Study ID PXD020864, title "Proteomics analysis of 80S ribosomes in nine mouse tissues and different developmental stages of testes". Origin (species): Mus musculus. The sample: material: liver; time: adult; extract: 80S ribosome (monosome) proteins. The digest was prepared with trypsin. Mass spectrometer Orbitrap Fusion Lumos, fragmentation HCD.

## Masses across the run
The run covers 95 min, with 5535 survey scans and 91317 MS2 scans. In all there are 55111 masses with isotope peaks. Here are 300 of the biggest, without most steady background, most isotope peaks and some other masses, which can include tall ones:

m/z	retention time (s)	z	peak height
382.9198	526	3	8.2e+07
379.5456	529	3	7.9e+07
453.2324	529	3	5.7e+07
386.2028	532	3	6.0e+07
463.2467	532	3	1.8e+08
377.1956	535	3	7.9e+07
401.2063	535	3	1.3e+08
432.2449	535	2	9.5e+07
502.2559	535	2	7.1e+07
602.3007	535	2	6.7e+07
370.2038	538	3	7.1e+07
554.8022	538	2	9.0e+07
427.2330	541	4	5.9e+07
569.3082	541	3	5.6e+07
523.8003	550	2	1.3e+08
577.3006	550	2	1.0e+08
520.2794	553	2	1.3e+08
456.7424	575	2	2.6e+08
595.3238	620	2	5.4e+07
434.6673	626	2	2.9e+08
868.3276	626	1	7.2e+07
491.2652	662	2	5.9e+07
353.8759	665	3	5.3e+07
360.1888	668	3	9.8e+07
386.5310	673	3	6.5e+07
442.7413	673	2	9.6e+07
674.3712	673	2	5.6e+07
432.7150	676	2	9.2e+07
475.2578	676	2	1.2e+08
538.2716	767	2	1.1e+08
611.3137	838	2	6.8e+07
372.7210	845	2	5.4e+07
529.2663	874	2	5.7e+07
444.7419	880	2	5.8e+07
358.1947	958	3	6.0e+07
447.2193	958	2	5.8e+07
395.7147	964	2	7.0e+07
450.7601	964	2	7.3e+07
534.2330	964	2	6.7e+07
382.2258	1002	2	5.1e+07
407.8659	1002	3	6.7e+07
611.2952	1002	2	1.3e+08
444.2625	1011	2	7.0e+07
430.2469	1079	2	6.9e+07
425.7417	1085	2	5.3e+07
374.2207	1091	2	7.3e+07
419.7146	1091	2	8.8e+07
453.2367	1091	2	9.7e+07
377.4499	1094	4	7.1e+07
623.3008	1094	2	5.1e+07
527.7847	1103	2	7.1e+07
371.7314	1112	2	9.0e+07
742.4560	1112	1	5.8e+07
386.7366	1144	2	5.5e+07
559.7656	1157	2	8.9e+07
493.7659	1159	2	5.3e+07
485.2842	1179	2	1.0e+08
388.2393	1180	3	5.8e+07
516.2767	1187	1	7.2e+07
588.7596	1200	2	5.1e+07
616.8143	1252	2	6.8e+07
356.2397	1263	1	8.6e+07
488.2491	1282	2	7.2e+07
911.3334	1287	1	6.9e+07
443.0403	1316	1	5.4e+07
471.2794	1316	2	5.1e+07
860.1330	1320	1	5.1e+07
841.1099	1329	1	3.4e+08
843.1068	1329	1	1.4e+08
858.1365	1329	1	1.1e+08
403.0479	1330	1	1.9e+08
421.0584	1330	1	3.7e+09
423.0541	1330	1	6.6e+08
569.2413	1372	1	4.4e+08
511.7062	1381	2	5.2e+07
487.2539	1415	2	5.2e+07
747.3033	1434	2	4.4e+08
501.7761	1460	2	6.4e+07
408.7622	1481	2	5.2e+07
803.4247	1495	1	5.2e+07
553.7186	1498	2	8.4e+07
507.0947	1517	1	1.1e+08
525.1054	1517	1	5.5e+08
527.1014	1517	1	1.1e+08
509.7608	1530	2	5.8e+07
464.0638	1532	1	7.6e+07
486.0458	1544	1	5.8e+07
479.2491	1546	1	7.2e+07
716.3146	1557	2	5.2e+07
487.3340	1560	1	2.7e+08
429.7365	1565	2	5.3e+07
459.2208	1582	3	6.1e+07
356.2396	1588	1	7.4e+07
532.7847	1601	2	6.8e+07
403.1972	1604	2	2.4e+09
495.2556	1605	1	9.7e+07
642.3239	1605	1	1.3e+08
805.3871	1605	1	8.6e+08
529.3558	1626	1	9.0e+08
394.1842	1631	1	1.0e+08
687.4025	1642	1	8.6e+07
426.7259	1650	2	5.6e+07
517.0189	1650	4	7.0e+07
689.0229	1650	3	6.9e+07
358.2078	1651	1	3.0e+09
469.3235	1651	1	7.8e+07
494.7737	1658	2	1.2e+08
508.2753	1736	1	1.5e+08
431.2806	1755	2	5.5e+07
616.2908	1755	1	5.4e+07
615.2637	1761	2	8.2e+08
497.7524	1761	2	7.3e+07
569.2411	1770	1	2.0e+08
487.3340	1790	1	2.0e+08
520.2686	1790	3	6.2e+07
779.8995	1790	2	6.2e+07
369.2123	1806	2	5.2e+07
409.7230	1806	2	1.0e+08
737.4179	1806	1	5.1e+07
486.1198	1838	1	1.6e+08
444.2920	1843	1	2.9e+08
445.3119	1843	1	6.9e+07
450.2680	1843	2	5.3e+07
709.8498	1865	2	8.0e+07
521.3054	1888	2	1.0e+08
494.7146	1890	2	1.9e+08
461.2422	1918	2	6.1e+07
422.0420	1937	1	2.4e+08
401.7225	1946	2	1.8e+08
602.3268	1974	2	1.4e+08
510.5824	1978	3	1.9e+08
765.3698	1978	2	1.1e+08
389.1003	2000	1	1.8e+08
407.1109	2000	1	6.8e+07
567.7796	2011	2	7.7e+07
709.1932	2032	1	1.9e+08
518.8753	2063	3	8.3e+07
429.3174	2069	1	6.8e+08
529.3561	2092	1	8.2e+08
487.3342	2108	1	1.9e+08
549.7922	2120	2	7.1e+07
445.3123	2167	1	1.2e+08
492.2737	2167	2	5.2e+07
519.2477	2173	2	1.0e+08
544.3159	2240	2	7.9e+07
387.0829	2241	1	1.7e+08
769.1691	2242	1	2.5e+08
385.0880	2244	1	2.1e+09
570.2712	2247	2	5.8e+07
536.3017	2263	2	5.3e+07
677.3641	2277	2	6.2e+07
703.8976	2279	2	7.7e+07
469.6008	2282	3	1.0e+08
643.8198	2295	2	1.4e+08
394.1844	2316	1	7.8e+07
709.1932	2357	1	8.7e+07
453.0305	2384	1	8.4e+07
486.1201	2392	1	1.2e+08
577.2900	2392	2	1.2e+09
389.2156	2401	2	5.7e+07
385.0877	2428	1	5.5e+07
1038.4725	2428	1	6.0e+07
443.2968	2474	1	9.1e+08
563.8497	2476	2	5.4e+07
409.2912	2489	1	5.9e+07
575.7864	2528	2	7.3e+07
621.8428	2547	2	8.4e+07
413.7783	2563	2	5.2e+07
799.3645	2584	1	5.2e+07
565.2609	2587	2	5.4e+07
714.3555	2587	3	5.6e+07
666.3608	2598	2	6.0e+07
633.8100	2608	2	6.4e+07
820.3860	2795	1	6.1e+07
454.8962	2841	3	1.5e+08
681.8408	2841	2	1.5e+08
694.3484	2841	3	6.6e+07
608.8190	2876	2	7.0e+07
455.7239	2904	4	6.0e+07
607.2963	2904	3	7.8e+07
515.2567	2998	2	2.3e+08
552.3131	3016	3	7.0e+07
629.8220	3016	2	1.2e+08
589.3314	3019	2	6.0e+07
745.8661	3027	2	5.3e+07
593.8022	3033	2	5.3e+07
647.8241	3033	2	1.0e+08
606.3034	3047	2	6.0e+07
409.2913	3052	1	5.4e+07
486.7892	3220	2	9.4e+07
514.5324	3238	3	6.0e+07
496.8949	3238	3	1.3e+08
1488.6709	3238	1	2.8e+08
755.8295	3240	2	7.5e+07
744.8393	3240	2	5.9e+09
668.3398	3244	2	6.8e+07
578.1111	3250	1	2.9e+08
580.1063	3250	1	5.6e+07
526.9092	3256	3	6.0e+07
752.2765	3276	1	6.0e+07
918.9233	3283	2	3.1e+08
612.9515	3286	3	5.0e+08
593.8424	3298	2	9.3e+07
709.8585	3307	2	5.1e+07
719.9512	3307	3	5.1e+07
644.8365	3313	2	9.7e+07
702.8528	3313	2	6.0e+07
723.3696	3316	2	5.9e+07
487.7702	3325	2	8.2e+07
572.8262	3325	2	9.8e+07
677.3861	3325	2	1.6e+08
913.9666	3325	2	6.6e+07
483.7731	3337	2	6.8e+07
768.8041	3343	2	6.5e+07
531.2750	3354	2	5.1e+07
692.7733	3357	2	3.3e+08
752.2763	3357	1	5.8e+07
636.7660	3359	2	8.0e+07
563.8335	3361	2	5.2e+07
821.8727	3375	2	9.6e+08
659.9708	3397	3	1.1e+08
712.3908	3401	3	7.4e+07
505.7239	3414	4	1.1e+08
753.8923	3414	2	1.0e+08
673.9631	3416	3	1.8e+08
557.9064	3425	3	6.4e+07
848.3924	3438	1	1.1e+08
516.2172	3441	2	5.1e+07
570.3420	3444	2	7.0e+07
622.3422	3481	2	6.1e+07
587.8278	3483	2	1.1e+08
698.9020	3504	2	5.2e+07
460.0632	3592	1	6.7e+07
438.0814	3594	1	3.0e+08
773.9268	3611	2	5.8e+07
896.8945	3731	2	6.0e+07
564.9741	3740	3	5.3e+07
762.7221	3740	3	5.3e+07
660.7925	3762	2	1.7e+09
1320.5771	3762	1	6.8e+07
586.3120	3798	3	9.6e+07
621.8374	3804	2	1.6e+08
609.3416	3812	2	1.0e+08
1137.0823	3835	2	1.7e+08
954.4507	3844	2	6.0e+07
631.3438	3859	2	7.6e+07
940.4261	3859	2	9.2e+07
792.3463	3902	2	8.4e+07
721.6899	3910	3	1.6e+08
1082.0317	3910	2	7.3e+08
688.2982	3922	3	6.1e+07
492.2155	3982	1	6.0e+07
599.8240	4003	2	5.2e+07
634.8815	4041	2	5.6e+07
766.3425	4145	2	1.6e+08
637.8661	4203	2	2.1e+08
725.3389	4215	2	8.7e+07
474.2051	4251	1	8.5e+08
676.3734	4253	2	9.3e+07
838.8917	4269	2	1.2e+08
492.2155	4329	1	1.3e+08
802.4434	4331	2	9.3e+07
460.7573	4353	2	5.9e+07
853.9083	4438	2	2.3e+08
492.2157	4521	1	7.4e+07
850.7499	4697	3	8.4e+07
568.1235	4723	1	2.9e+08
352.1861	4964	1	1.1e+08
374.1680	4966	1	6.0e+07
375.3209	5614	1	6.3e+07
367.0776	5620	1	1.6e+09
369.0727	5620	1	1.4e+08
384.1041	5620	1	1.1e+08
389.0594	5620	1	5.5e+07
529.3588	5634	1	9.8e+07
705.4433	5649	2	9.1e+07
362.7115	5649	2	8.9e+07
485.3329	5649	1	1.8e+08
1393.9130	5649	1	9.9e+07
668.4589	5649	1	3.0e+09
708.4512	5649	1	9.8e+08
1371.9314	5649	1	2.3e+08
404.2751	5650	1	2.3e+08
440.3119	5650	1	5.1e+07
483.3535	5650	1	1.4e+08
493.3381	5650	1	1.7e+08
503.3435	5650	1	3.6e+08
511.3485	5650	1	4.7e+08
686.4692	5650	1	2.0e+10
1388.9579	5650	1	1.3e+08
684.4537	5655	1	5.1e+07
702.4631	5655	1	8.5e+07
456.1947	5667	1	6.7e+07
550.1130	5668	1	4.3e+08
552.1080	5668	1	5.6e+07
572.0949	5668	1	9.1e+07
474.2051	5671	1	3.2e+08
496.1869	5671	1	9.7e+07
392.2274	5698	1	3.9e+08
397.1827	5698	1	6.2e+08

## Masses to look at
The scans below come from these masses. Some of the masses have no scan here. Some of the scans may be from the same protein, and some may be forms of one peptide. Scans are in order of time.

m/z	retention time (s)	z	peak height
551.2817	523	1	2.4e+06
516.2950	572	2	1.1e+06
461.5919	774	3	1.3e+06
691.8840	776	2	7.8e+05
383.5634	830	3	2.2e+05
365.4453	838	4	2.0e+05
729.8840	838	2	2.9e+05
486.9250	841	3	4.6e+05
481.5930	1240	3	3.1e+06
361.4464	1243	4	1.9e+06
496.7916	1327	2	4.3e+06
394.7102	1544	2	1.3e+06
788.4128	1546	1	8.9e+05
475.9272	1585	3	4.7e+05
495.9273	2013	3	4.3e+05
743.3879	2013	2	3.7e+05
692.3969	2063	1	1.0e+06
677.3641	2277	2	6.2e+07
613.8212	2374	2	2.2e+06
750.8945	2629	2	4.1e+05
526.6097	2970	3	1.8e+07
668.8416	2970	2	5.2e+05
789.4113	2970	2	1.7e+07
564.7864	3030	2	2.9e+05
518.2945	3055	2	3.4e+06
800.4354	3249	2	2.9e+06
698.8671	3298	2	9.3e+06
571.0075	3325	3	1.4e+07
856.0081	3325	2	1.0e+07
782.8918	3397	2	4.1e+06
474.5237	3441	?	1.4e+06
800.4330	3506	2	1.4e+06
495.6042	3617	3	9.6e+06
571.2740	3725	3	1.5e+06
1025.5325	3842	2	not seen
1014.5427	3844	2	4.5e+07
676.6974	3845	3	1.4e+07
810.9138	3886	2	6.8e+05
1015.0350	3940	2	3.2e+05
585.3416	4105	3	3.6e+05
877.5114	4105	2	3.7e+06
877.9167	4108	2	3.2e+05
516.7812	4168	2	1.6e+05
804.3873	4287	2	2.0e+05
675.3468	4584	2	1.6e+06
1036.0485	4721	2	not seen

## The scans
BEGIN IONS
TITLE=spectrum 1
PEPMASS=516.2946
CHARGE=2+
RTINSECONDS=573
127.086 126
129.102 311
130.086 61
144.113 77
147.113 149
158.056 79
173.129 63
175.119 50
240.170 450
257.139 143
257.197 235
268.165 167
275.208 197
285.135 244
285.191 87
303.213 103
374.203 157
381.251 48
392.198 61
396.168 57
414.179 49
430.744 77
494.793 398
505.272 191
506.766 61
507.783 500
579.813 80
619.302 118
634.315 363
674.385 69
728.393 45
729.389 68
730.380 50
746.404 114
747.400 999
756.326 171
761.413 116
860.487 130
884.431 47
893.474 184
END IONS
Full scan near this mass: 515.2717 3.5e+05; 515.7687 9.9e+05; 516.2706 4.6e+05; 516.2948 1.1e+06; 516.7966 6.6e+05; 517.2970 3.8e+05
Peptide: K(carb)ILESDRK
ID confidence: 65%
Could also be: (carb)-KILESDRK, 25%
Matched peaks for the first candidate: y1 = 147.113 | y2 = 303.213 | y4 = 505.272 | y5 = 634.315 | y6 = 747.400 | y6(2+) = 374.203 | y7 = 860.487 | y7(2+) = 430.744 | b2 = 285.191 | y1-H2O = 129.102 | y1-NH3 = 130.086 | b2-NH3 = 268.165 | b3-NH3 = 381.251 | a1 = 144.113 | a2 = 257.197 | parent-NH3(2+) = 507.783

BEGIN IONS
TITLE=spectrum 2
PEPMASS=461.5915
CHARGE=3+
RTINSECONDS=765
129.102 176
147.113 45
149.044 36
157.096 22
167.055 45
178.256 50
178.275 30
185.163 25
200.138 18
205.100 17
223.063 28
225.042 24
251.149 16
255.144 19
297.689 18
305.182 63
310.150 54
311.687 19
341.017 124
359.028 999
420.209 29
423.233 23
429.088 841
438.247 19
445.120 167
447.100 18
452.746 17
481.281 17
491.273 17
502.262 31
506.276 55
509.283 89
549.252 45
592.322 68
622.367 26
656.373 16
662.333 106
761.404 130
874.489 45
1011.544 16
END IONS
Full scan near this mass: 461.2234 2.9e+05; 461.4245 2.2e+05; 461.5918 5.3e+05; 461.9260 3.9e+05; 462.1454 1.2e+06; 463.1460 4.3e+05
Peptide: AKTAHIVLEDGTK
ID confidence: 99%
Matched peaks: y1 = 147.113 | y3 = 305.182 | y4 = 420.209 | y5 = 549.252 | y6 = 662.333 | y7 = 761.404 | y8 = 874.489 | y9 = 1011.544 | y9(2+) = 506.276 | y11(2+) = 592.322 | y12(2+) = 656.373 | b2 = 200.138 | b5 = 509.283 | b5(2+) = 255.144 | b6 = 622.367 | b6(2+) = 311.687 | y1-H2O = 129.102 | b5-H2O = 491.273 | TAH internal = 310.150 | TAHI internal = 423.233 | KTAH internal = 438.247

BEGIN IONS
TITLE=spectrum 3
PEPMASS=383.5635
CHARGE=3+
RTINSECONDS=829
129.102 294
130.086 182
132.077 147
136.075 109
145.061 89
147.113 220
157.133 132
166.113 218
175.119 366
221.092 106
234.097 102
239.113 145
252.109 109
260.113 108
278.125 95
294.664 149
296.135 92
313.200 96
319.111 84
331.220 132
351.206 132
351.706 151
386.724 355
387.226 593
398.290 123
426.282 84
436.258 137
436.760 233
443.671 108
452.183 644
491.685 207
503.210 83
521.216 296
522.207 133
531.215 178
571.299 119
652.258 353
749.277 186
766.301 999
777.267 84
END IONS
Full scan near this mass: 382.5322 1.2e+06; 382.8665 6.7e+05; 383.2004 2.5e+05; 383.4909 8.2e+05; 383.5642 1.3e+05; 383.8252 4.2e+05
Peptide: RGVLKEYGVK
ID confidence: 90%
Matched peaks: y1 = 147.113 | b3 = 313.200 | b4 = 426.282 | y1-H2O = 129.102 | y1-NH3 = 130.086 | a4 = 398.290 | imm. Y = 136.075

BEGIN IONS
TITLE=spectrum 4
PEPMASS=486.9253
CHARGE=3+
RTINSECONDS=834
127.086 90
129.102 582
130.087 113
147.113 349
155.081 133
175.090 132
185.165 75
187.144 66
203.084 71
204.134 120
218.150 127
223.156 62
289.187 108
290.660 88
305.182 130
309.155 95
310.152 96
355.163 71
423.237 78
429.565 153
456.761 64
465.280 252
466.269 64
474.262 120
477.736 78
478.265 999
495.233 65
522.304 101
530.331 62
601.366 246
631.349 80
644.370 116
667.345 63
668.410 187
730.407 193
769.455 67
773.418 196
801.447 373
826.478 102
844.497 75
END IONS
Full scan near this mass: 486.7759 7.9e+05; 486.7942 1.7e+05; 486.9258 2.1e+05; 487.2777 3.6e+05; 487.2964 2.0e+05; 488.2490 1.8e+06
Peptide: TAHIVLEDGTKM(ox)K
ID confidence: 90%
Matched peaks: y1 = 147.113 | y5(2+) = 290.660 | y11(3+) = 429.565 | b3 = 310.152 | b4 = 423.237 | b5 = 522.304 | y1-H2O = 129.102 | y1-NH3 = 130.087 | b2-H2O = 155.081
Probably co-isolated: RVLLGETGK, charge 2, m/z 486.79; its peaks: y2 = 204.134 | y3 = 305.182 | b6 = 668.410 | b7 = 769.455 | b8 = 826.478

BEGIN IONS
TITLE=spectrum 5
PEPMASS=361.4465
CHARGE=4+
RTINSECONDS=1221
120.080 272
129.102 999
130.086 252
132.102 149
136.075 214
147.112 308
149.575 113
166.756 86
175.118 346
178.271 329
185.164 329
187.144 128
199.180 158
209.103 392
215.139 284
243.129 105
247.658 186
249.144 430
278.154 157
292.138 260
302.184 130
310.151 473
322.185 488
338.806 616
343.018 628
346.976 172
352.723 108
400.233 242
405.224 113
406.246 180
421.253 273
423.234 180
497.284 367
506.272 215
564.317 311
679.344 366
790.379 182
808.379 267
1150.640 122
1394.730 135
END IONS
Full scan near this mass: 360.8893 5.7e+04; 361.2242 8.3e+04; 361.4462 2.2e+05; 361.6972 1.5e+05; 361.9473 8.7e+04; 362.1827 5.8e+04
Relative to scan 4, this peptide measures about 16.00 Da lighter. Recurring here: that scan's b3, b4 and y1.
Peptide: TAHIVLEDGTKMK
ID confidence: 99%
Matched peaks: y1 = 147.112 | y2 = 278.154 | y3 = 406.246 | y5 = 564.317 | y6 = 679.344 | y7 = 808.379 | b3 = 310.151 | b4 = 423.234 | y1-H2O = 129.102 | y1-NH3 = 130.086 | y7-H2O = 790.379 | b3-H2O = 292.138 | b4-H2O = 405.224 | AHI internal = 322.185 | AHIV internal = 421.253

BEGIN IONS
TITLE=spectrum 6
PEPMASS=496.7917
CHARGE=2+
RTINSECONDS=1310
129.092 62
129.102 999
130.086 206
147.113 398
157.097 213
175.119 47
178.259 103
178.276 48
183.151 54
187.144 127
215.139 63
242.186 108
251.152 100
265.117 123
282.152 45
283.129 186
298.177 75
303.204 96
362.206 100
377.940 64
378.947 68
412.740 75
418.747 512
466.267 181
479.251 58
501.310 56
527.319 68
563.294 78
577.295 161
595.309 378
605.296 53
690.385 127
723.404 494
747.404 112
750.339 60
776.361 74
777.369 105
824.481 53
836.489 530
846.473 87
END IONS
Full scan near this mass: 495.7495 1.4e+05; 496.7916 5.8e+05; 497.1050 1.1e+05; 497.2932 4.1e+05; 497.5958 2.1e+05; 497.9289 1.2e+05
Peptide: GVLKEYGVK
ID confidence: 99%
Matched peaks: y1 = 147.113 | y3 = 303.204 | y4 = 466.267 | y5 = 595.309 | y6 = 723.404 | y6(2+) = 362.206 | y7 = 836.489 | y7(2+) = 418.747 | b2 = 157.097 | b5 = 527.319 | b6 = 690.385 | b7 = 747.404 | b8 = 846.473 | y1-NH3 = 130.086 | y5-H2O = 577.295 | a2 = 129.102 | a3 = 242.186

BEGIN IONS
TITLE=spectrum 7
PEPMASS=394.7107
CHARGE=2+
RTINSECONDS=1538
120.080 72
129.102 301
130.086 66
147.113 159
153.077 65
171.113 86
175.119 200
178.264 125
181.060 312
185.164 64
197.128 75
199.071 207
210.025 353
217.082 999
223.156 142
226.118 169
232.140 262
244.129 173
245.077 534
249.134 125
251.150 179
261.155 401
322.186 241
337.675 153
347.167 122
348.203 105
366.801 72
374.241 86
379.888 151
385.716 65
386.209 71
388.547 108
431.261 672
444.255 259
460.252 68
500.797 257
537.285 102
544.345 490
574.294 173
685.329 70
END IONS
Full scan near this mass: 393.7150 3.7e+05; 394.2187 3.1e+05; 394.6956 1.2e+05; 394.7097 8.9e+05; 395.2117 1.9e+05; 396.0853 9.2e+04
Peptide: DELGLNK
ID confidence: 90%
Matched peaks: y1 = 147.113 | y2 = 261.155 | y3 = 374.241 | y4 = 431.261 | y5 = 544.345 | b2 = 245.077 | y1-H2O = 129.102 | y1-NH3 = 130.086 | y2-NH3 = 244.129 | a2 = 217.082 | LG internal = 171.113

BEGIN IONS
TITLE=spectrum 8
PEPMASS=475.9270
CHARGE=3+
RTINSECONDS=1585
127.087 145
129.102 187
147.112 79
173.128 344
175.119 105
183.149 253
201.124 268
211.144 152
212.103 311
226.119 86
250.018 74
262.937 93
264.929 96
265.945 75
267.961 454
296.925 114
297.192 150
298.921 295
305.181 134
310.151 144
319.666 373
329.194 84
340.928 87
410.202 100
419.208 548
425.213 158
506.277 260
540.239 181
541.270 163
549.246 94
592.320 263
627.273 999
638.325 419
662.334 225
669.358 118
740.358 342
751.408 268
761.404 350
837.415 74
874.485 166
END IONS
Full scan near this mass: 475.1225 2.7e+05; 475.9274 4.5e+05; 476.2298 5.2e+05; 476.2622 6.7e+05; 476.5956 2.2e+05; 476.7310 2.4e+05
Relative to scan 2, the neutral mass is about 43.01 Da heavier. The peaks in common include that scan's y1, y3, y5, y6, y7, y8, y9(2+) and y11(2+).
Peptide: AK(carb)TAHIVLEDGTK
ID confidence: 80%
Could also be: (carb)-AKTAHIVLEDGTK, 10%; something unlisted, 10%
Matched peaks for the first candidate: y1 = 147.112 | y3 = 305.181 | y5 = 549.246 | y6 = 662.334 | y7 = 761.404 | y8 = 874.485 | y9(2+) = 506.277 | y11(2+) = 592.320 | y1-H2O = 129.102 | y12-NH3(2+) = 669.358 | b2-NH3 = 226.119 | TAH internal = 310.151

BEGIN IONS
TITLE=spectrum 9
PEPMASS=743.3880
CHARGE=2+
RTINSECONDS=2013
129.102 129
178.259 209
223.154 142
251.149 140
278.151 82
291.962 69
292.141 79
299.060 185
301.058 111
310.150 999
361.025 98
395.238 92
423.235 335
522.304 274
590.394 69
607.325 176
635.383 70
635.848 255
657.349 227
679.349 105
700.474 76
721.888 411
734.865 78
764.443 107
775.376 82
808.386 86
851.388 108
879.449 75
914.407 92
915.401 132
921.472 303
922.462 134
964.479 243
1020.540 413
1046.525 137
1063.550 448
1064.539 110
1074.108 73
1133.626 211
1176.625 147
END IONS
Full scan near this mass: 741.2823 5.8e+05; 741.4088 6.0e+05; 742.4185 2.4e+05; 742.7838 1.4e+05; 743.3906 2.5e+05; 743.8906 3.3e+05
Against scan 5, this peptide measures about 43.00 Da heavier. Shared peaks include scan 5's b3, b4 and y2. Shifted by that mass: scan 5's y5 to 607.325, y7 to 851.388.
Peptide: TAHIVLEDGTK(carb)MK
ID confidence: 85%
Could also be: something unlisted, 15%
Matched peaks: y2 = 278.151 | y5 = 607.325 | y7 = 851.388 | y8 = 964.479 | y9 = 1063.550 | y10 = 1176.625 | y11(2+) = 657.349 | b3 = 310.150 | b4 = 423.235 | b5 = 522.304 | b6 = 635.383 | b7 = 764.443 | b8 = 879.449 | y1-H2O = 129.102 | y9-NH3 = 1046.525 | b3-H2O = 292.141 | a4 = 395.238 | parent-NH3(2+) = 734.865 | HI-CO internal = 223.154 | HI internal = 251.149

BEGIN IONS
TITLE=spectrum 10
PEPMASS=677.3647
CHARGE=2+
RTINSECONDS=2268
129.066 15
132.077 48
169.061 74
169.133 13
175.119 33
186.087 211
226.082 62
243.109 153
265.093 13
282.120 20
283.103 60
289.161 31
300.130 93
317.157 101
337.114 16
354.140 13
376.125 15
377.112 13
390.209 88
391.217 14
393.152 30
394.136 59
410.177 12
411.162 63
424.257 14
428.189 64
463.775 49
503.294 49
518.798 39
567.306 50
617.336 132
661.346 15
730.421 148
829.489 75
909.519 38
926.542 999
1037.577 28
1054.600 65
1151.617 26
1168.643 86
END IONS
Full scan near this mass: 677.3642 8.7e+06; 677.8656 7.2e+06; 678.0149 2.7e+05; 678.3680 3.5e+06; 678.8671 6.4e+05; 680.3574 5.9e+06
Peptide: GQNQPVLNITNR
ID confidence: 99%
Matched peaks: y1 = 175.119 | y2 = 289.161 | y3 = 390.209 | y4 = 503.294 | y5 = 617.336 | y6 = 730.421 | y7 = 829.489 | y8 = 926.542 | y8(2+) = 463.775 | y9 = 1054.600 | y10 = 1168.643 | b2 = 186.087 | b3 = 300.130 | b4 = 428.189 | y8-NH3 = 909.519 | y9-NH3 = 1037.577 | y9-H2O(2+) = 518.798 | y10-NH3 = 1151.617 | b2-NH3 = 169.061 | b3-H2O = 282.120 | b3-NH3 = 283.103 | b4-H2O = 410.177 | b4-NH3 = 411.162 | QN internal = 243.109 | PVLN internal = 424.257

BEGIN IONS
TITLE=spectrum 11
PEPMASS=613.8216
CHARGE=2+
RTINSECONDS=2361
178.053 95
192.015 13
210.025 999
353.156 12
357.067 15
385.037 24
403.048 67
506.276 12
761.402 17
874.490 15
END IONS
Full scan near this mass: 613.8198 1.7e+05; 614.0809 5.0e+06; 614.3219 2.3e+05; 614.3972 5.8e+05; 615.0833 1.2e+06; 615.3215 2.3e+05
Peptide: (carb)-TAHIVLEDGTK
ID confidence: 35%
Could also be: something unlisted, 65%
Matched peaks: y7 = 761.402 | y8 = 874.490 | y9(2+) = 506.276 | b3 = 353.156

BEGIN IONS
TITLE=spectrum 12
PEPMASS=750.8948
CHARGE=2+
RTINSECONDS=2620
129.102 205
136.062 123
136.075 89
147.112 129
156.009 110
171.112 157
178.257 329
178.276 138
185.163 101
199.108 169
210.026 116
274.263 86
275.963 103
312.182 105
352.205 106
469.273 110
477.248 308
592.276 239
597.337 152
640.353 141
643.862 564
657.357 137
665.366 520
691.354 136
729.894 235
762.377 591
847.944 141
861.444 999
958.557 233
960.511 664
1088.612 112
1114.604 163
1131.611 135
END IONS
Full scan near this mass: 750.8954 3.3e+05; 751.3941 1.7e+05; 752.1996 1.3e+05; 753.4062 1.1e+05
Peptide: GNPTK(carb)VVAVDC(cam)GIK
ID confidence: 70%
Could also be: (carb)-GNPTKVVAVDC(cam)GIK, 20%
Matched peaks for the first candidate: y1 = 147.112 | y4 = 477.248 | y5 = 592.276 | y6 = 691.354 | y7 = 762.377 | y8 = 861.444 | y9 = 960.511 | y10 = 1131.611 | y12(2+) = 665.366 | b6 = 640.353 | y1-H2O = 129.102 | y10-NH3 = 1114.604 | VA internal = 171.112 | PT internal = 199.108 | PTK(carb)V internal = 469.273

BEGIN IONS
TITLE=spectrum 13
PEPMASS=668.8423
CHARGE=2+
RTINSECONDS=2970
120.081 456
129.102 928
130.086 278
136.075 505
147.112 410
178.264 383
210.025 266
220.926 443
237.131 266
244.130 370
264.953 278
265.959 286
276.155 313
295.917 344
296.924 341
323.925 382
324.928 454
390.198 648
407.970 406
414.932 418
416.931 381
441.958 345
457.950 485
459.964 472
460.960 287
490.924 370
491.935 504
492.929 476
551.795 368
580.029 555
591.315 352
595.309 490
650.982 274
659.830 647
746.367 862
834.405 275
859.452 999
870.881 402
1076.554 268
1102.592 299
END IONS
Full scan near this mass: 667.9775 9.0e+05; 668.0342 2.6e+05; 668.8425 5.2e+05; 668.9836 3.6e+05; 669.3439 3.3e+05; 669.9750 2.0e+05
Peptide: FSDKLNEINEK
ID confidence: 99%
Matched peaks: y1 = 147.112 | y2 = 276.155 | y3 = 390.198 | y6 = 746.367 | y7 = 859.452 | y9 = 1102.592 | y9(2+) = 551.795 | y10(2+) = 595.309 | b5 = 591.315 | b7 = 834.405 | y1-H2O = 129.102 | y1-NH3 = 130.086 | parent-H2O(2+) = 659.830 | imm. F = 120.081

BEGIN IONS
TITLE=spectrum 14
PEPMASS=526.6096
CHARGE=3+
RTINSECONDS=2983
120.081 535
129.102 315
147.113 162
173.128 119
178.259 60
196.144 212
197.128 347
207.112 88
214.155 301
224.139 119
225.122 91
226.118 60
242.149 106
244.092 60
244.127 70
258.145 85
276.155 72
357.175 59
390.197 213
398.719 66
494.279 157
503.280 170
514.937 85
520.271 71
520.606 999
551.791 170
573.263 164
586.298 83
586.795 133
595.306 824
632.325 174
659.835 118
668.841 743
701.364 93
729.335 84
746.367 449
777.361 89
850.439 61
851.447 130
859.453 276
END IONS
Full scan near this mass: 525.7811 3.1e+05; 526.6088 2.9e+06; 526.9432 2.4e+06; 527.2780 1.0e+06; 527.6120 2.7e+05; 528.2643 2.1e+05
Compared with scan 13, the neutral mass is about 241.14 Da heavier. The two peak together, so the shorter may have broken off the longer in the ion source. The peaks in common include that scan's y1, y2, y3, y6, y7, y9(2+) and y10(2+).
Peptide: QLFSDKLNEINEK
ID confidence: 99%
Matched peaks: y1 = 147.113 | y2 = 276.155 | y3 = 390.197 | y4 = 503.280 | y5 = 632.325 | y6 = 746.367 | y7 = 859.453 | y8(2+) = 494.279 | y9(2+) = 551.791 | y10(2+) = 595.306 | y11(2+) = 668.841 | b2 = 242.149 | y1-H2O = 129.102 | y2-H2O = 258.145 | y6-NH3 = 729.335 | y10-NH3(2+) = 586.795 | y11-H2O(2+) = 659.835 | b2-H2O = 224.139 | b2-NH3 = 225.122 | b5-H2O = 573.263 | b6-H2O = 701.364 | b10-NH3(2+) = 586.298 | a2 = 214.155 | parent-H2O(3+) = 520.606 | NE internal = 244.092 | DK internal = 244.127 | LNE internal = 357.175 | imm. F = 120.081

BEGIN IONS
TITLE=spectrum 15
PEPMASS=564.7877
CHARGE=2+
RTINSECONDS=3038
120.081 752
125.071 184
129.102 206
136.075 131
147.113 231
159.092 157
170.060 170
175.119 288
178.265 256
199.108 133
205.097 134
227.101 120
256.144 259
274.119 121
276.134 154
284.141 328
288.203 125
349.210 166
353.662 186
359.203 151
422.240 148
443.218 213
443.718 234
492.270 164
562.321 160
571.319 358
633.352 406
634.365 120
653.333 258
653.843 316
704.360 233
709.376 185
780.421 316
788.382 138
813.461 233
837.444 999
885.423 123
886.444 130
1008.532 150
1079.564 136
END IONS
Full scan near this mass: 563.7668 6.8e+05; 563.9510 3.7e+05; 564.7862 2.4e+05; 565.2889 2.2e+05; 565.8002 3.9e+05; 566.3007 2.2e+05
Peptide: SGFGFANVTTK
ID confidence: 99%
Matched peaks: y1 = 147.113 | y3 = 349.210 | y5 = 562.321 | y6 = 633.352 | y7 = 780.421 | y8 = 837.444 | y1-H2O = 129.102 | b3-H2O = 274.119 | GFA internal = 276.134 | imm. F = 120.081

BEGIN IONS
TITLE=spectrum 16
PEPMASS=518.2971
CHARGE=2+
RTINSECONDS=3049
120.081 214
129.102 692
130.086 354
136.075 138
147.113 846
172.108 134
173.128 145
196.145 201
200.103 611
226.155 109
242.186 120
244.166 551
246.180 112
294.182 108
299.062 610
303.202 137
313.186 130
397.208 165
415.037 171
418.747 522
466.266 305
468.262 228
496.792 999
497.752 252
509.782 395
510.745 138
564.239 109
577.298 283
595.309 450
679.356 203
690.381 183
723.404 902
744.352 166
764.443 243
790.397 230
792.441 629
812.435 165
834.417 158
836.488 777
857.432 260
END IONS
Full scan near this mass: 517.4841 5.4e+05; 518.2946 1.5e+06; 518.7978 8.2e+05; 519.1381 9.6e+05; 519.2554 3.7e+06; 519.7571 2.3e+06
Compared with scan 6, the neutral mass is about 43.01 Da heavier. Shared peaks include scan 6's y1, y3, y4, y5, y6, y7 and y7(2+). Moved by the same mass: that scan's b2 to 200.103.
Peptide: (carb)-GVLKEYGVK
ID confidence: 90%
Matched peaks: y1 = 147.113 | y2 = 246.180 | y3 = 303.202 | y4 = 466.266 | y5 = 595.309 | y6 = 723.404 | y7 = 836.488 | y7(2+) = 418.747 | b2 = 200.103 | b3 = 313.186 | y1-H2O = 129.102 | y1-NH3 = 130.086 | y5-H2O = 577.298 | a2 = 172.108 | parent-NH3(2+) = 509.782 | LK internal = 242.186 | imm. Y = 136.075

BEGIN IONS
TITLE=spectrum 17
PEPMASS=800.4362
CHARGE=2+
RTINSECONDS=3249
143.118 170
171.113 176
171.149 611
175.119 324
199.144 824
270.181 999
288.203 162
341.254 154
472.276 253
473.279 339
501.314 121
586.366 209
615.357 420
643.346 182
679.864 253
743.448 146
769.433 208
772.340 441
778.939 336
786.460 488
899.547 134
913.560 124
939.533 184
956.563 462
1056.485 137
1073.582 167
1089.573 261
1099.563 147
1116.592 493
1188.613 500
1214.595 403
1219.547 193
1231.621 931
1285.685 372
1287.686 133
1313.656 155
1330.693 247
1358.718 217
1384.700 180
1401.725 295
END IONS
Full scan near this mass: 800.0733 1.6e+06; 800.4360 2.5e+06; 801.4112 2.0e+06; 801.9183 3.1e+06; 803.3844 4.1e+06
Peptide: VVAVDC(cam)GIK(carb)NNVIR
ID confidence: 90%
Matched peaks: y1 = 175.119 | y2 = 288.203 | y4 = 501.314 | y5 = 615.357 | y6 = 786.460 | y7 = 899.547 | y8 = 956.563 | y9 = 1116.592 | y10 = 1231.621 | y11 = 1330.693 | y12 = 1401.725 | b2 = 199.144 | b3 = 270.181 | b10 = 1099.563 | y6-NH3 = 769.433 | y8-NH3 = 939.533 | y10-NH3 = 1214.595 | y11-NH3 = 1313.656 | y12-NH3 = 1384.700 | a2 = 171.149 | VA-CO internal = 143.118 | VA internal = 171.113

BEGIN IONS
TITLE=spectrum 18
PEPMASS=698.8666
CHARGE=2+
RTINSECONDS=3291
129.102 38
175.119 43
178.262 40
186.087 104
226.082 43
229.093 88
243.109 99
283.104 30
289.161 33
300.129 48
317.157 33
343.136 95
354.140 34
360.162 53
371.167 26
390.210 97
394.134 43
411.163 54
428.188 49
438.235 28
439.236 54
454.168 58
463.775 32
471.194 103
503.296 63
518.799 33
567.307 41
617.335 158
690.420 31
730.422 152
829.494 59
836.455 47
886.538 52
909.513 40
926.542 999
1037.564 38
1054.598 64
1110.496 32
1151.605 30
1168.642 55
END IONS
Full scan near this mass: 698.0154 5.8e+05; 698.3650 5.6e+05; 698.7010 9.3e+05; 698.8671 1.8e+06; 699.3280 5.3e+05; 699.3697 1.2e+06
Against scan 10, this peptide measures about 43.00 Da heavier. Shared peaks include that scan's y4, y5, y6, y7, y8, y8(2+), y9 and y10. Moved by the same mass: that scan's b2 to 229.093, b3 to 343.136, b4 to 471.194.
Peptide: (carb)-GQNQPVLNITNR
ID confidence: 85%
Could also be: something unlisted, 15%
Matched peaks: y1 = 175.119 | y2 = 289.161 | y3 = 390.210 | y4 = 503.296 | y5 = 617.335 | y6 = 730.422 | y7 = 829.494 | y8 = 926.542 | y8(2+) = 463.775 | y9 = 1054.598 | y10 = 1168.642 | b2 = 229.093 | b3 = 343.136 | b4 = 471.194 | y8-NH3 = 909.513 | y9-NH3 = 1037.564 | y9-H2O(2+) = 518.799 | b4-NH3 = 454.168 | QN internal = 243.109 | QNQ internal = 371.167

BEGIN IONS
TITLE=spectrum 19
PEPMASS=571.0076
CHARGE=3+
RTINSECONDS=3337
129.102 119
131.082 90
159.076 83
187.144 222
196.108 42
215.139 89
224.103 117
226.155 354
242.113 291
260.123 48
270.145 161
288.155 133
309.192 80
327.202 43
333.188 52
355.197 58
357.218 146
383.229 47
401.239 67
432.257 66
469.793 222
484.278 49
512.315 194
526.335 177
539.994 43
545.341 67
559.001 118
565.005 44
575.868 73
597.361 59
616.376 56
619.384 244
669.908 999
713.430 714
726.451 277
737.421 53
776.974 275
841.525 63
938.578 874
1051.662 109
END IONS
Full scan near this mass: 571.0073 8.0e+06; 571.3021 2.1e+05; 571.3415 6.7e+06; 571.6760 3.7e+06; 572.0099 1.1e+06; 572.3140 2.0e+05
Peptide: GTTITSVLPKPALVASR
ID confidence: 99%
Matched peaks: y3 = 333.188 | y4 = 432.257 | y5 = 545.341 | y6 = 616.376 | y7 = 713.430 | y7(2+) = 357.218 | y8 = 841.525 | y9 = 938.578 | y9(2+) = 469.793 | y10 = 1051.662 | y10(2+) = 526.335 | y11(2+) = 575.868 | y12(2+) = 619.384 | y13(2+) = 669.908 | y14(2+) = 726.451 | y15(2+) = 776.974 | b2 = 159.076 | b3 = 260.123 | b3-H2O = 242.113 | b4-H2O = 355.197 | a2 = 131.082 | parent-H2O(3+) = 565.005 | TI-CO internal = 187.144 | TI internal = 215.139 | PK internal = 226.155 | TSV-H2O internal = 270.145 | TSV internal = 288.155 | ITSV internal = 401.239

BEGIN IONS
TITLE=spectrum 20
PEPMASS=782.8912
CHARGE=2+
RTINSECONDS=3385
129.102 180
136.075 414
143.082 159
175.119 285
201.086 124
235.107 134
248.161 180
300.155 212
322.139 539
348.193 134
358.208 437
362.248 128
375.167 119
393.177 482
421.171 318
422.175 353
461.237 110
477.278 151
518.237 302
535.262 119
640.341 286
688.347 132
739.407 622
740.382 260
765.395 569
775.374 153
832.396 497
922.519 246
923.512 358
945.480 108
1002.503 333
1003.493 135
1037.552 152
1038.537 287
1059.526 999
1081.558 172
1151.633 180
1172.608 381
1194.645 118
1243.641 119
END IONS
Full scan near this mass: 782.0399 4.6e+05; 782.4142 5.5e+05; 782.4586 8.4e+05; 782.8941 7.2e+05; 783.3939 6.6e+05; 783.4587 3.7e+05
Peptide: SAYALGGLGSGIC(cam)PNK
ID confidence: 99%
Matched peaks: y3 = 358.208 | y4 = 518.237 | y6 = 688.347 | y7 = 775.374 | y8 = 832.396 | y9 = 945.480 | y10 = 1002.503 | y11 = 1059.526 | y12 = 1172.608 | y13 = 1243.641 | b3 = 322.139 | b4 = 393.177 | y1-H2O = 129.102 | b4-H2O = 375.167 | AY internal = 235.107 | YAL internal = 348.193 | imm. Y = 136.075

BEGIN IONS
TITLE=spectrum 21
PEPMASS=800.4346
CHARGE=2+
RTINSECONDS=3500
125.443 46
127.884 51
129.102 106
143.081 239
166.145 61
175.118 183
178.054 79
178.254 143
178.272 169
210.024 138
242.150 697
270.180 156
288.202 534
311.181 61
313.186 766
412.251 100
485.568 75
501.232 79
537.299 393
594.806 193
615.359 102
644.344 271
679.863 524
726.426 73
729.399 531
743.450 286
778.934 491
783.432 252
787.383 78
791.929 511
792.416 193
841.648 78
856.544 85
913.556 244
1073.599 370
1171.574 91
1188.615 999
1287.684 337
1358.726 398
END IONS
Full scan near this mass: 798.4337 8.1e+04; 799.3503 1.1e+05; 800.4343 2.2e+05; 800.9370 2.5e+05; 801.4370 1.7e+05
Same precursor as scan 17, but 4 min later. A modification may sit on another residue here, which would move the fragments between the two sites. Shared peaks include that scan's y1, y2 and y5.
Peptide: (carb)-VVAVDC(cam)GIKNNVIR
ID confidence: 85%
Could also be: something unlisted, 15%
Matched peaks: y1 = 175.118 | y2 = 288.202 | y5 = 615.359 | y6 = 743.450 | y7 = 856.544 | y8 = 913.556 | y9 = 1073.599 | y9(2+) = 537.299 | y10 = 1188.615 | y10(2+) = 594.806 | y11 = 1287.684 | y11(2+) = 644.344 | y12 = 1358.726 | y12(2+) = 679.863 | y13(2+) = 729.399 | b1 = 143.081 | b2 = 242.150 | b3 = 313.186 | b4 = 412.251 | y6-NH3 = 726.426 | y10-NH3 = 1171.574 | parent-NH3(2+) = 791.929 | VAV internal = 270.180

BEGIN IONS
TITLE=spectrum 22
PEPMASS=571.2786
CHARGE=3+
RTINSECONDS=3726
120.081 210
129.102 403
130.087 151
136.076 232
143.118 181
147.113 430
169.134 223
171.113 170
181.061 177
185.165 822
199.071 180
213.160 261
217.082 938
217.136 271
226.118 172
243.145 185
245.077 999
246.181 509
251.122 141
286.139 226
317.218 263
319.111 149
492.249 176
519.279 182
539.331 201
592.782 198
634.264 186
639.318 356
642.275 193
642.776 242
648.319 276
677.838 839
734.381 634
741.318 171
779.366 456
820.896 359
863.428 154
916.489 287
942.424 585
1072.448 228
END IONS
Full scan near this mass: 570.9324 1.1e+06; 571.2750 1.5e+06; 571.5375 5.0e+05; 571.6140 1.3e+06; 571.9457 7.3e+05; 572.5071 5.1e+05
Peptide: DELGLNKYMESDGIK
ID confidence: 99%
Matched peaks: y1 = 147.113 | y3 = 317.218 | y5 = 519.279 | y6 = 648.319 | y7 = 779.366 | y8 = 942.424 | y10(2+) = 592.782 | y12(2+) = 677.838 | y13(2+) = 734.381 | b2 = 245.077 | y1-H2O = 129.102 | y1-NH3 = 130.087 | a2 = 217.082 | LG-CO internal = 143.118 | LG internal = 171.113 | NK internal = 243.145 | DGI internal = 286.139 | imm. Y = 136.076

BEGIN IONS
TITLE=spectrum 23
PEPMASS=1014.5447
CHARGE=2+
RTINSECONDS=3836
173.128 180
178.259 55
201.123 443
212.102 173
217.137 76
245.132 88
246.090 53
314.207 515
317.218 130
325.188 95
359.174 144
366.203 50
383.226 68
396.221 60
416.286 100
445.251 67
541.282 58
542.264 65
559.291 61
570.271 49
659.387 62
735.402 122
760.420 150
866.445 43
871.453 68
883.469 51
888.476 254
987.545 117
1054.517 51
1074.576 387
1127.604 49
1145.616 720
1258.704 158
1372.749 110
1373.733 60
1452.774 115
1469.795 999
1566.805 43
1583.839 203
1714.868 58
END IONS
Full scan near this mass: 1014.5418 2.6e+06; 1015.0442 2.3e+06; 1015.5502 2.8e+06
Peptide: TVLMNPNIASVQTNEVGLK
ID confidence: 99%
Matched peaks: y3 = 317.218 | y4 = 416.286 | y7 = 760.420 | y8 = 888.476 | y9 = 987.545 | y10 = 1074.576 | y11 = 1145.616 | y12 = 1258.704 | y13 = 1372.749 | y14 = 1469.795 | y14(2+) = 735.402 | y15 = 1583.839 | y16 = 1714.868 | b2 = 201.123 | b3 = 314.207 | b4 = 445.251 | b5 = 559.291 | b8 = 883.469 | y8-NH3 = 871.453 | y11-H2O = 1127.604 | y14-NH3 = 1452.774 | y15-NH3 = 1566.805 | b5-H2O = 541.282 | b5-NH3 = 542.264 | b8-NH3 = 866.445 | a2 = 173.128 | NP internal = 212.102 | LM-CO internal = 217.137 | LM internal = 245.132 | MN internal = 246.090 | PNI internal = 325.188 | LMN internal = 359.174 | PNIA internal = 396.221

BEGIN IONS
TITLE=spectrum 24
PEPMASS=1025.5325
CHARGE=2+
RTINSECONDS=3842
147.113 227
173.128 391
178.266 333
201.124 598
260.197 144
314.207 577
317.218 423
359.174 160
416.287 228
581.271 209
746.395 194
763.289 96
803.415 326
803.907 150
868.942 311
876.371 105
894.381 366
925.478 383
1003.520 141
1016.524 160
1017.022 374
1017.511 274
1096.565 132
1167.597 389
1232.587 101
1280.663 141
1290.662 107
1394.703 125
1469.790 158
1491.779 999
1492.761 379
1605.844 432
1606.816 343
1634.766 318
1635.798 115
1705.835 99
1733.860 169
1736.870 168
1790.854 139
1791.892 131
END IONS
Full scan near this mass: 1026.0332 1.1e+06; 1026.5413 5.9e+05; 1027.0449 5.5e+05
Against scan 23, the neutral mass is about 21.98 Da heavier. The peaks in common include that scan's b2, b3, y3 and y4. Moved by the same mass: scan 23's y10 to 1096.565, y11 to 1167.597, y12 to 1280.663, y13 to 1394.703, y14 to 1491.779.
Peptide: TVLMNPNIASVQTNEVGLK and a sodium ion in place of a proton (+21.982 Da), position not fixed by the fragments
ID confidence: 90%
Matched peaks: y1 = 147.113 | y2 = 260.197 | y3 = 317.218 | y4 = 416.287 | y10 = 1096.565 | y11 = 1167.597 | y12 = 1280.663 | y13 = 1394.703 | y14 = 1491.779 | y14(2+) = 746.395 | y15 = 1605.844 | y15(2+) = 803.415 | y16 = 1736.870 | y16(2+) = 868.942 | y17(2+) = 925.478 | b2 = 201.124 | b3 = 314.207 | b15 = 1634.766 | b16 = 1733.860 | b17 = 1790.854 | a2 = 173.128 | parent-H2O(2+) = 1016.524 | parent-NH3(2+) = 1017.022 | LMN internal = 359.174

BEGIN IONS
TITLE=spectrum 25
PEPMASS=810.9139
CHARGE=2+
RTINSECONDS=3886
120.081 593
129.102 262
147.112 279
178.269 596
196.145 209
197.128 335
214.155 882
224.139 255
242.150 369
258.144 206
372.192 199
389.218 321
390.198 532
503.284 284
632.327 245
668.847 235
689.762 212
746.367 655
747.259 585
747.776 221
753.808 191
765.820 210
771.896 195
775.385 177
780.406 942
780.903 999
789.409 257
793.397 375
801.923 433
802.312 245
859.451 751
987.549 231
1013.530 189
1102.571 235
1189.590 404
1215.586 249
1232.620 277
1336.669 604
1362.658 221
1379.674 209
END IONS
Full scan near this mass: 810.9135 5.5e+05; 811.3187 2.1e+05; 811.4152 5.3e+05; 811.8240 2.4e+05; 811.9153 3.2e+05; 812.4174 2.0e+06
Peptide: unidentified

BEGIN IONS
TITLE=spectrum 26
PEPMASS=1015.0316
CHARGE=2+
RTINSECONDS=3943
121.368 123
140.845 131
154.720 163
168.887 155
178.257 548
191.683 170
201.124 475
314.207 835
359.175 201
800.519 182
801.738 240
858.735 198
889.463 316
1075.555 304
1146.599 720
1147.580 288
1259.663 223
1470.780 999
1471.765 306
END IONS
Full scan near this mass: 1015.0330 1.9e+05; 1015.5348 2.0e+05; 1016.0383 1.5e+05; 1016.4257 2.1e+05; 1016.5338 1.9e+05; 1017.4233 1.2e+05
Relative to scan 23, the neutral mass is about 0.97 Da heavier. Recurring here: scan 23's b2 and b3. Shifted by that mass: scan 23's y8 to 889.463, y10 to 1075.555, y11 to 1146.599, y14 to 1470.780.
Peptide: TVLMNPNIASVQTN(deam)EVGLK
ID confidence: 70%
Could also be: TVLMNPNIASVQ(deam)TNEVGLK, 15%
Matched peaks for the first candidate: y8 = 889.463 | y10 = 1075.555 | y11 = 1146.599 | y14 = 1470.780 | b2 = 201.124 | b3 = 314.207 | LMN internal = 359.175

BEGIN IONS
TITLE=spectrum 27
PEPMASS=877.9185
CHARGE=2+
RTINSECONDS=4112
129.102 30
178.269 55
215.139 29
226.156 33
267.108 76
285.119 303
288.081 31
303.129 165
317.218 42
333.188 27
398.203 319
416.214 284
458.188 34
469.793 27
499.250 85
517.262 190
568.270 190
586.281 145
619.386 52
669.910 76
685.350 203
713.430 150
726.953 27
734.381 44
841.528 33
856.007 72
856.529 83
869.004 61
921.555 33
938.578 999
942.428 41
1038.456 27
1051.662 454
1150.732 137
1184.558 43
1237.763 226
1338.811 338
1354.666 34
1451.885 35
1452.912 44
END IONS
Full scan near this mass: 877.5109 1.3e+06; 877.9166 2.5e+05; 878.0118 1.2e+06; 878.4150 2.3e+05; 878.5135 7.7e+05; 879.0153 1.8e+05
Peptide: (carb)-DELGLNKYMESDGIK
ID confidence: 35%
Could also be: something unlisted, 65%
Matched peaks: y3 = 317.218 | y8 = 942.428 | y10 = 1184.558 | y12 = 1354.666 | y13(2+) = 734.381 | b2 = 288.081 | b4 = 458.188 | y1-H2O = 129.102 | b7-H2O(2+) = 398.203

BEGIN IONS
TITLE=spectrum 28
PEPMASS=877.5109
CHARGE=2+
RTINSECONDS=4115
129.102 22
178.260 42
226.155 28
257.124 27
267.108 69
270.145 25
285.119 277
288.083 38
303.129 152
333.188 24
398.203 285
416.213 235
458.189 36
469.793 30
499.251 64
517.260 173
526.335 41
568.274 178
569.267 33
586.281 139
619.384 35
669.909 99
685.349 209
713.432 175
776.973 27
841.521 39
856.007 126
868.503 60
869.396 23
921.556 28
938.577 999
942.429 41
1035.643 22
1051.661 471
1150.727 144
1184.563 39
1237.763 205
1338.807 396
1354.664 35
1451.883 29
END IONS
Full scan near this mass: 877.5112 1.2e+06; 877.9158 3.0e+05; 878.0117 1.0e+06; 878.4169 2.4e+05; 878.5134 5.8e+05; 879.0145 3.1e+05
Against scan 19, this peptide measures about 43.01 Da heavier. Shared peaks include scan 19's y8, y9, y9(2+), y10, y10(2+), y12(2+), y13(2+) and y15(2+). Moved by the same mass: that scan's b3 to 303.129.
Peptide: (carb)-GTTITSVLPKPALVASR
ID confidence: 85%
Could also be: something unlisted, 15%
Matched peaks: y3 = 333.188 | y7 = 713.432 | y8 = 841.521 | y9 = 938.577 | y9(2+) = 469.793 | y10 = 1051.661 | y10(2+) = 526.335 | y11 = 1150.727 | y12 = 1237.763 | y12(2+) = 619.384 | y13 = 1338.807 | y13(2+) = 669.909 | y14 = 1451.883 | y15(2+) = 776.973 | b3 = 303.129 | b4 = 416.213 | b5 = 517.260 | y9-NH3 = 921.556 | b3-H2O = 285.119 | b4-H2O = 398.203 | b5-H2O = 499.251 | b6-H2O = 586.281 | b7-H2O = 685.349 | parent-H2O(2+) = 868.503 | PK internal = 226.155

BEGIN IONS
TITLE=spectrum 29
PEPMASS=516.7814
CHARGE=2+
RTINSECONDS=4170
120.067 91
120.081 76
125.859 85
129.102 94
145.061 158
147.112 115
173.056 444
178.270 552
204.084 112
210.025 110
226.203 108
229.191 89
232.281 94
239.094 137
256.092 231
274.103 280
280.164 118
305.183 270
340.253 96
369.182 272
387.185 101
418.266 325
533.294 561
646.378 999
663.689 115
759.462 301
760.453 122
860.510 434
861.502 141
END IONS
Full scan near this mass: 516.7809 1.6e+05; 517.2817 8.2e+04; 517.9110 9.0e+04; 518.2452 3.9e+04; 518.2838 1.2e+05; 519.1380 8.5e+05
Peptide: (carb)-ETLIDLGTK
ID confidence: 90%
Matched peaks: y1 = 147.112 | y3 = 305.183 | y4 = 418.266 | y5 = 533.294 | y6 = 646.378 | y7 = 759.462 | y8 = 860.510 | b1 = 173.056 | b2 = 274.103 | b3 = 387.185 | y1-H2O = 129.102 | b2-H2O = 256.092 | b3-H2O = 369.182 | a1 = 145.061

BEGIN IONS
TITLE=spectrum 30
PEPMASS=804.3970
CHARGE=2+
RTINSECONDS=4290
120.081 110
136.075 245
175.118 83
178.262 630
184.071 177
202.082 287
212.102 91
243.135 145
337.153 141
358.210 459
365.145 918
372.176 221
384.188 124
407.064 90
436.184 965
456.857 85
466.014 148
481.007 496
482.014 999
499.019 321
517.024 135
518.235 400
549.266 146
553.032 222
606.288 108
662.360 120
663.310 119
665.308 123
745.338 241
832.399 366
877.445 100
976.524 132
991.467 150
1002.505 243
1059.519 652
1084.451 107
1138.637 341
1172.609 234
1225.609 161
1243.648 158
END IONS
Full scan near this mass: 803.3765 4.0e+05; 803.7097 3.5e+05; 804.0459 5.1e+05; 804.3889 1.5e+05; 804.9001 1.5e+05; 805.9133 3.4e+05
Compared with scan 20, this peptide measures about 43.01 Da heavier. Recurring here: that scan's y3, y4, y8, y10, y11, y12 and y13. Moved by the same mass: scan 20's b3 to 365.145, b4 to 436.184.
Peptide: (carb)-SAYALGGLGSGIC(cam)PNK
ID confidence: 90%
Matched peaks: y3 = 358.210 | y4 = 518.235 | y8 = 832.399 | y10 = 1002.505 | y11 = 1059.519 | y12 = 1172.609 | y13 = 1243.648 | b2 = 202.082 | b3 = 365.145 | b4 = 436.184 | b5 = 549.266 | b6 = 606.288 | b7 = 663.310 | b2-H2O = 184.071 | a3 = 337.153 | PN internal = 212.102 | imm. Y = 136.075

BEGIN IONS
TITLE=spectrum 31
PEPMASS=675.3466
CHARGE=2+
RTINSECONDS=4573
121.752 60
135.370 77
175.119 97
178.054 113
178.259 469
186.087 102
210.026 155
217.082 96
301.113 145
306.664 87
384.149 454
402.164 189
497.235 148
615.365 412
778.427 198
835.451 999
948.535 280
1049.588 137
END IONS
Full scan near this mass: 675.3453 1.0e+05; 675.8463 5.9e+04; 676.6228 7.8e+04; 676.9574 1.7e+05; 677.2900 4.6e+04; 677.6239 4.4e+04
Peptide: (carb)-AADTIGYPVMIR
ID confidence: 90%
Matched peaks: y1 = 175.119 | y5 = 615.365 | y6 = 778.427 | y7 = 835.451 | y8 = 948.535 | y9 = 1049.588 | b2 = 186.087 | b3 = 301.113 | b4 = 402.164 | b4-H2O = 384.149 | b5-H2O = 497.235 | DT internal = 217.082

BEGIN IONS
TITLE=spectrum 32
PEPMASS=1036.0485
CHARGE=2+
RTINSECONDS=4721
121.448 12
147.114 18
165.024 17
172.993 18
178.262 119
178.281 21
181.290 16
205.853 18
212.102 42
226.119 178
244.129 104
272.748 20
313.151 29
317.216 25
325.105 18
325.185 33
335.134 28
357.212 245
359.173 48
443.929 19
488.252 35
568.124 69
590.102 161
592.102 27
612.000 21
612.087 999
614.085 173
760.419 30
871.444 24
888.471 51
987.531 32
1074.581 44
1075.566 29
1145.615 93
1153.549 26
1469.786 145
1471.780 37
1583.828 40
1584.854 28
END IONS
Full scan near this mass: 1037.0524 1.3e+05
Against scan 23, this peptide measures about 43.01 Da heavier. Recurring here: scan 23's y3, y7, y8, y9, y10, y11, y14 and y15. Moved by the same mass: scan 23's b2 to 244.129, b3 to 357.212, b4 to 488.252.
Peptide: (carb)-TVLMNPNIASVQTNEVGLK
ID confidence: 90%
Matched peaks: y1 = 147.114 | y3 = 317.216 | y7 = 760.419 | y8 = 888.471 | y9 = 987.531 | y10 = 1074.581 | y11 = 1145.615 | y14 = 1469.786 | y15 = 1583.828 | b2 = 244.129 | b3 = 357.212 | b4 = 488.252 | y8-NH3 = 871.444 | b2-H2O = 226.119 | PNI internal = 325.185 | LMN internal = 359.173

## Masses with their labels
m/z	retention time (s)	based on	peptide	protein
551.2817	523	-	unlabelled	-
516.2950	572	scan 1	K(carb)ILESDRK (site uncertain)	Cps1
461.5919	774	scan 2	AKTAHIVLEDGTK	Cps1
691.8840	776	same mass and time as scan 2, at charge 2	AKTAHIVLEDGTK	Cps1
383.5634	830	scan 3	RGVLKEYGVK	Cps1
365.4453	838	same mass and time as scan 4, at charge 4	TAHIVLEDGTKM(ox)K	Cps1
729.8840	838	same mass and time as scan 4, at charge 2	TAHIVLEDGTKM(ox)K	Cps1
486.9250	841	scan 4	TAHIVLEDGTKM(ox)K	Cps1
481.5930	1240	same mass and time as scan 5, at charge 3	TAHIVLEDGTKMK	Cps1
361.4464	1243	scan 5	TAHIVLEDGTKMK	Cps1
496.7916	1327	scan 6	GVLKEYGVK	Cps1
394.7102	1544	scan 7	DELGLNK	Cps1
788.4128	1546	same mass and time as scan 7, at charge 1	DELGLNK	Cps1
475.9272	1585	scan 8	AK(carb)TAHIVLEDGTK (site uncertain)	Cps1
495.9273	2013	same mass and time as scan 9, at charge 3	TAHIVLEDGTK(carb)MK	Cps1
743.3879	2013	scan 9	TAHIVLEDGTK(carb)MK	Cps1
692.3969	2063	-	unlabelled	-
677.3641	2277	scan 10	GQNQPVLNITNR	Cps1
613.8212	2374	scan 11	(carb)-TAHIVLEDGTK (only a guess)	Cps1, if the peptide is right
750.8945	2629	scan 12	GNPTK(carb)VVAVDC(cam)GIK (site uncertain)	Cps1
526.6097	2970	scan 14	QLFSDKLNEINEK	Cps1
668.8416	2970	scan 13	FSDKLNEINEK	Cps1
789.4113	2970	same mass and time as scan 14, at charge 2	QLFSDKLNEINEK	Cps1
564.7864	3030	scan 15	SGFGFANVTTK	Cps1
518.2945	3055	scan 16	(carb)-GVLKEYGVK	Cps1
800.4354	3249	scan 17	VVAVDC(cam)GIK(carb)NNVIR	Cps1
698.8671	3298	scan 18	(carb)-GQNQPVLNITNR	Cps1
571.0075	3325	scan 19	GTTITSVLPKPALVASR	Cps1
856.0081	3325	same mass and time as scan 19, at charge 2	GTTITSVLPKPALVASR	Cps1
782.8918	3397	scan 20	SAYALGGLGSGIC(cam)PNK	Cps1
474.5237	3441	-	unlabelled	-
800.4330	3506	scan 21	(carb)-VVAVDC(cam)GIKNNVIR	Cps1
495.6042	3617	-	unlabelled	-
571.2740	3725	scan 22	DELGLNKYMESDGIK	Cps1
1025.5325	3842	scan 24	TVLMNPNIASVQTNEVGLK and a sodium ion in place of a proton (+21.982 Da), position not fixed by the fragments	Cps1
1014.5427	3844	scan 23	TVLMNPNIASVQTNEVGLK	Cps1
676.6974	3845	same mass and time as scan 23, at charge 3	TVLMNPNIASVQTNEVGLK	Cps1
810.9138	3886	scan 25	unlabelled	-
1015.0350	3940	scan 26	TVLMNPNIASVQTN(deam)EVGLK (site uncertain)	Cps1
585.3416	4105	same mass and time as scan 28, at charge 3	(carb)-GTTITSVLPKPALVASR	Cps1
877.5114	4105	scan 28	(carb)-GTTITSVLPKPALVASR	Cps1
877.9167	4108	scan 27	(carb)-DELGLNKYMESDGIK (only a guess)	Cps1, if the peptide is right
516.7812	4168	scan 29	(carb)-ETLIDLGTK	Cps1
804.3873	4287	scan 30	(carb)-SAYALGGLGSGIC(cam)PNK	Cps1
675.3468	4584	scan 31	(carb)-AADTIGYPVMIR	Cps1
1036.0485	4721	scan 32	(carb)-TVLMNPNIASVQTNEVGLK	Cps1

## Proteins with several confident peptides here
- Scans 1, 2, 3, 4, 5, 6, 7, 8, 9, 10, 12, 13, 14, 15, 16, 17, 18, 19, 20, 21, 22, 23, 24, 26, 28, 29, 30, 31 and 32: 18 peptides of Carbamoyl-phosphate synthase [ammonia], mitochondrial (Cps1, Q8C196). These scans cover residues 16-26, 43-57, 113-127, 215-233, 280-287, 317-328, 403-419, 459-477, 523-532, 548-560 and 576-612 of its 1500 residues. Scans 11 and 27 may belong here too.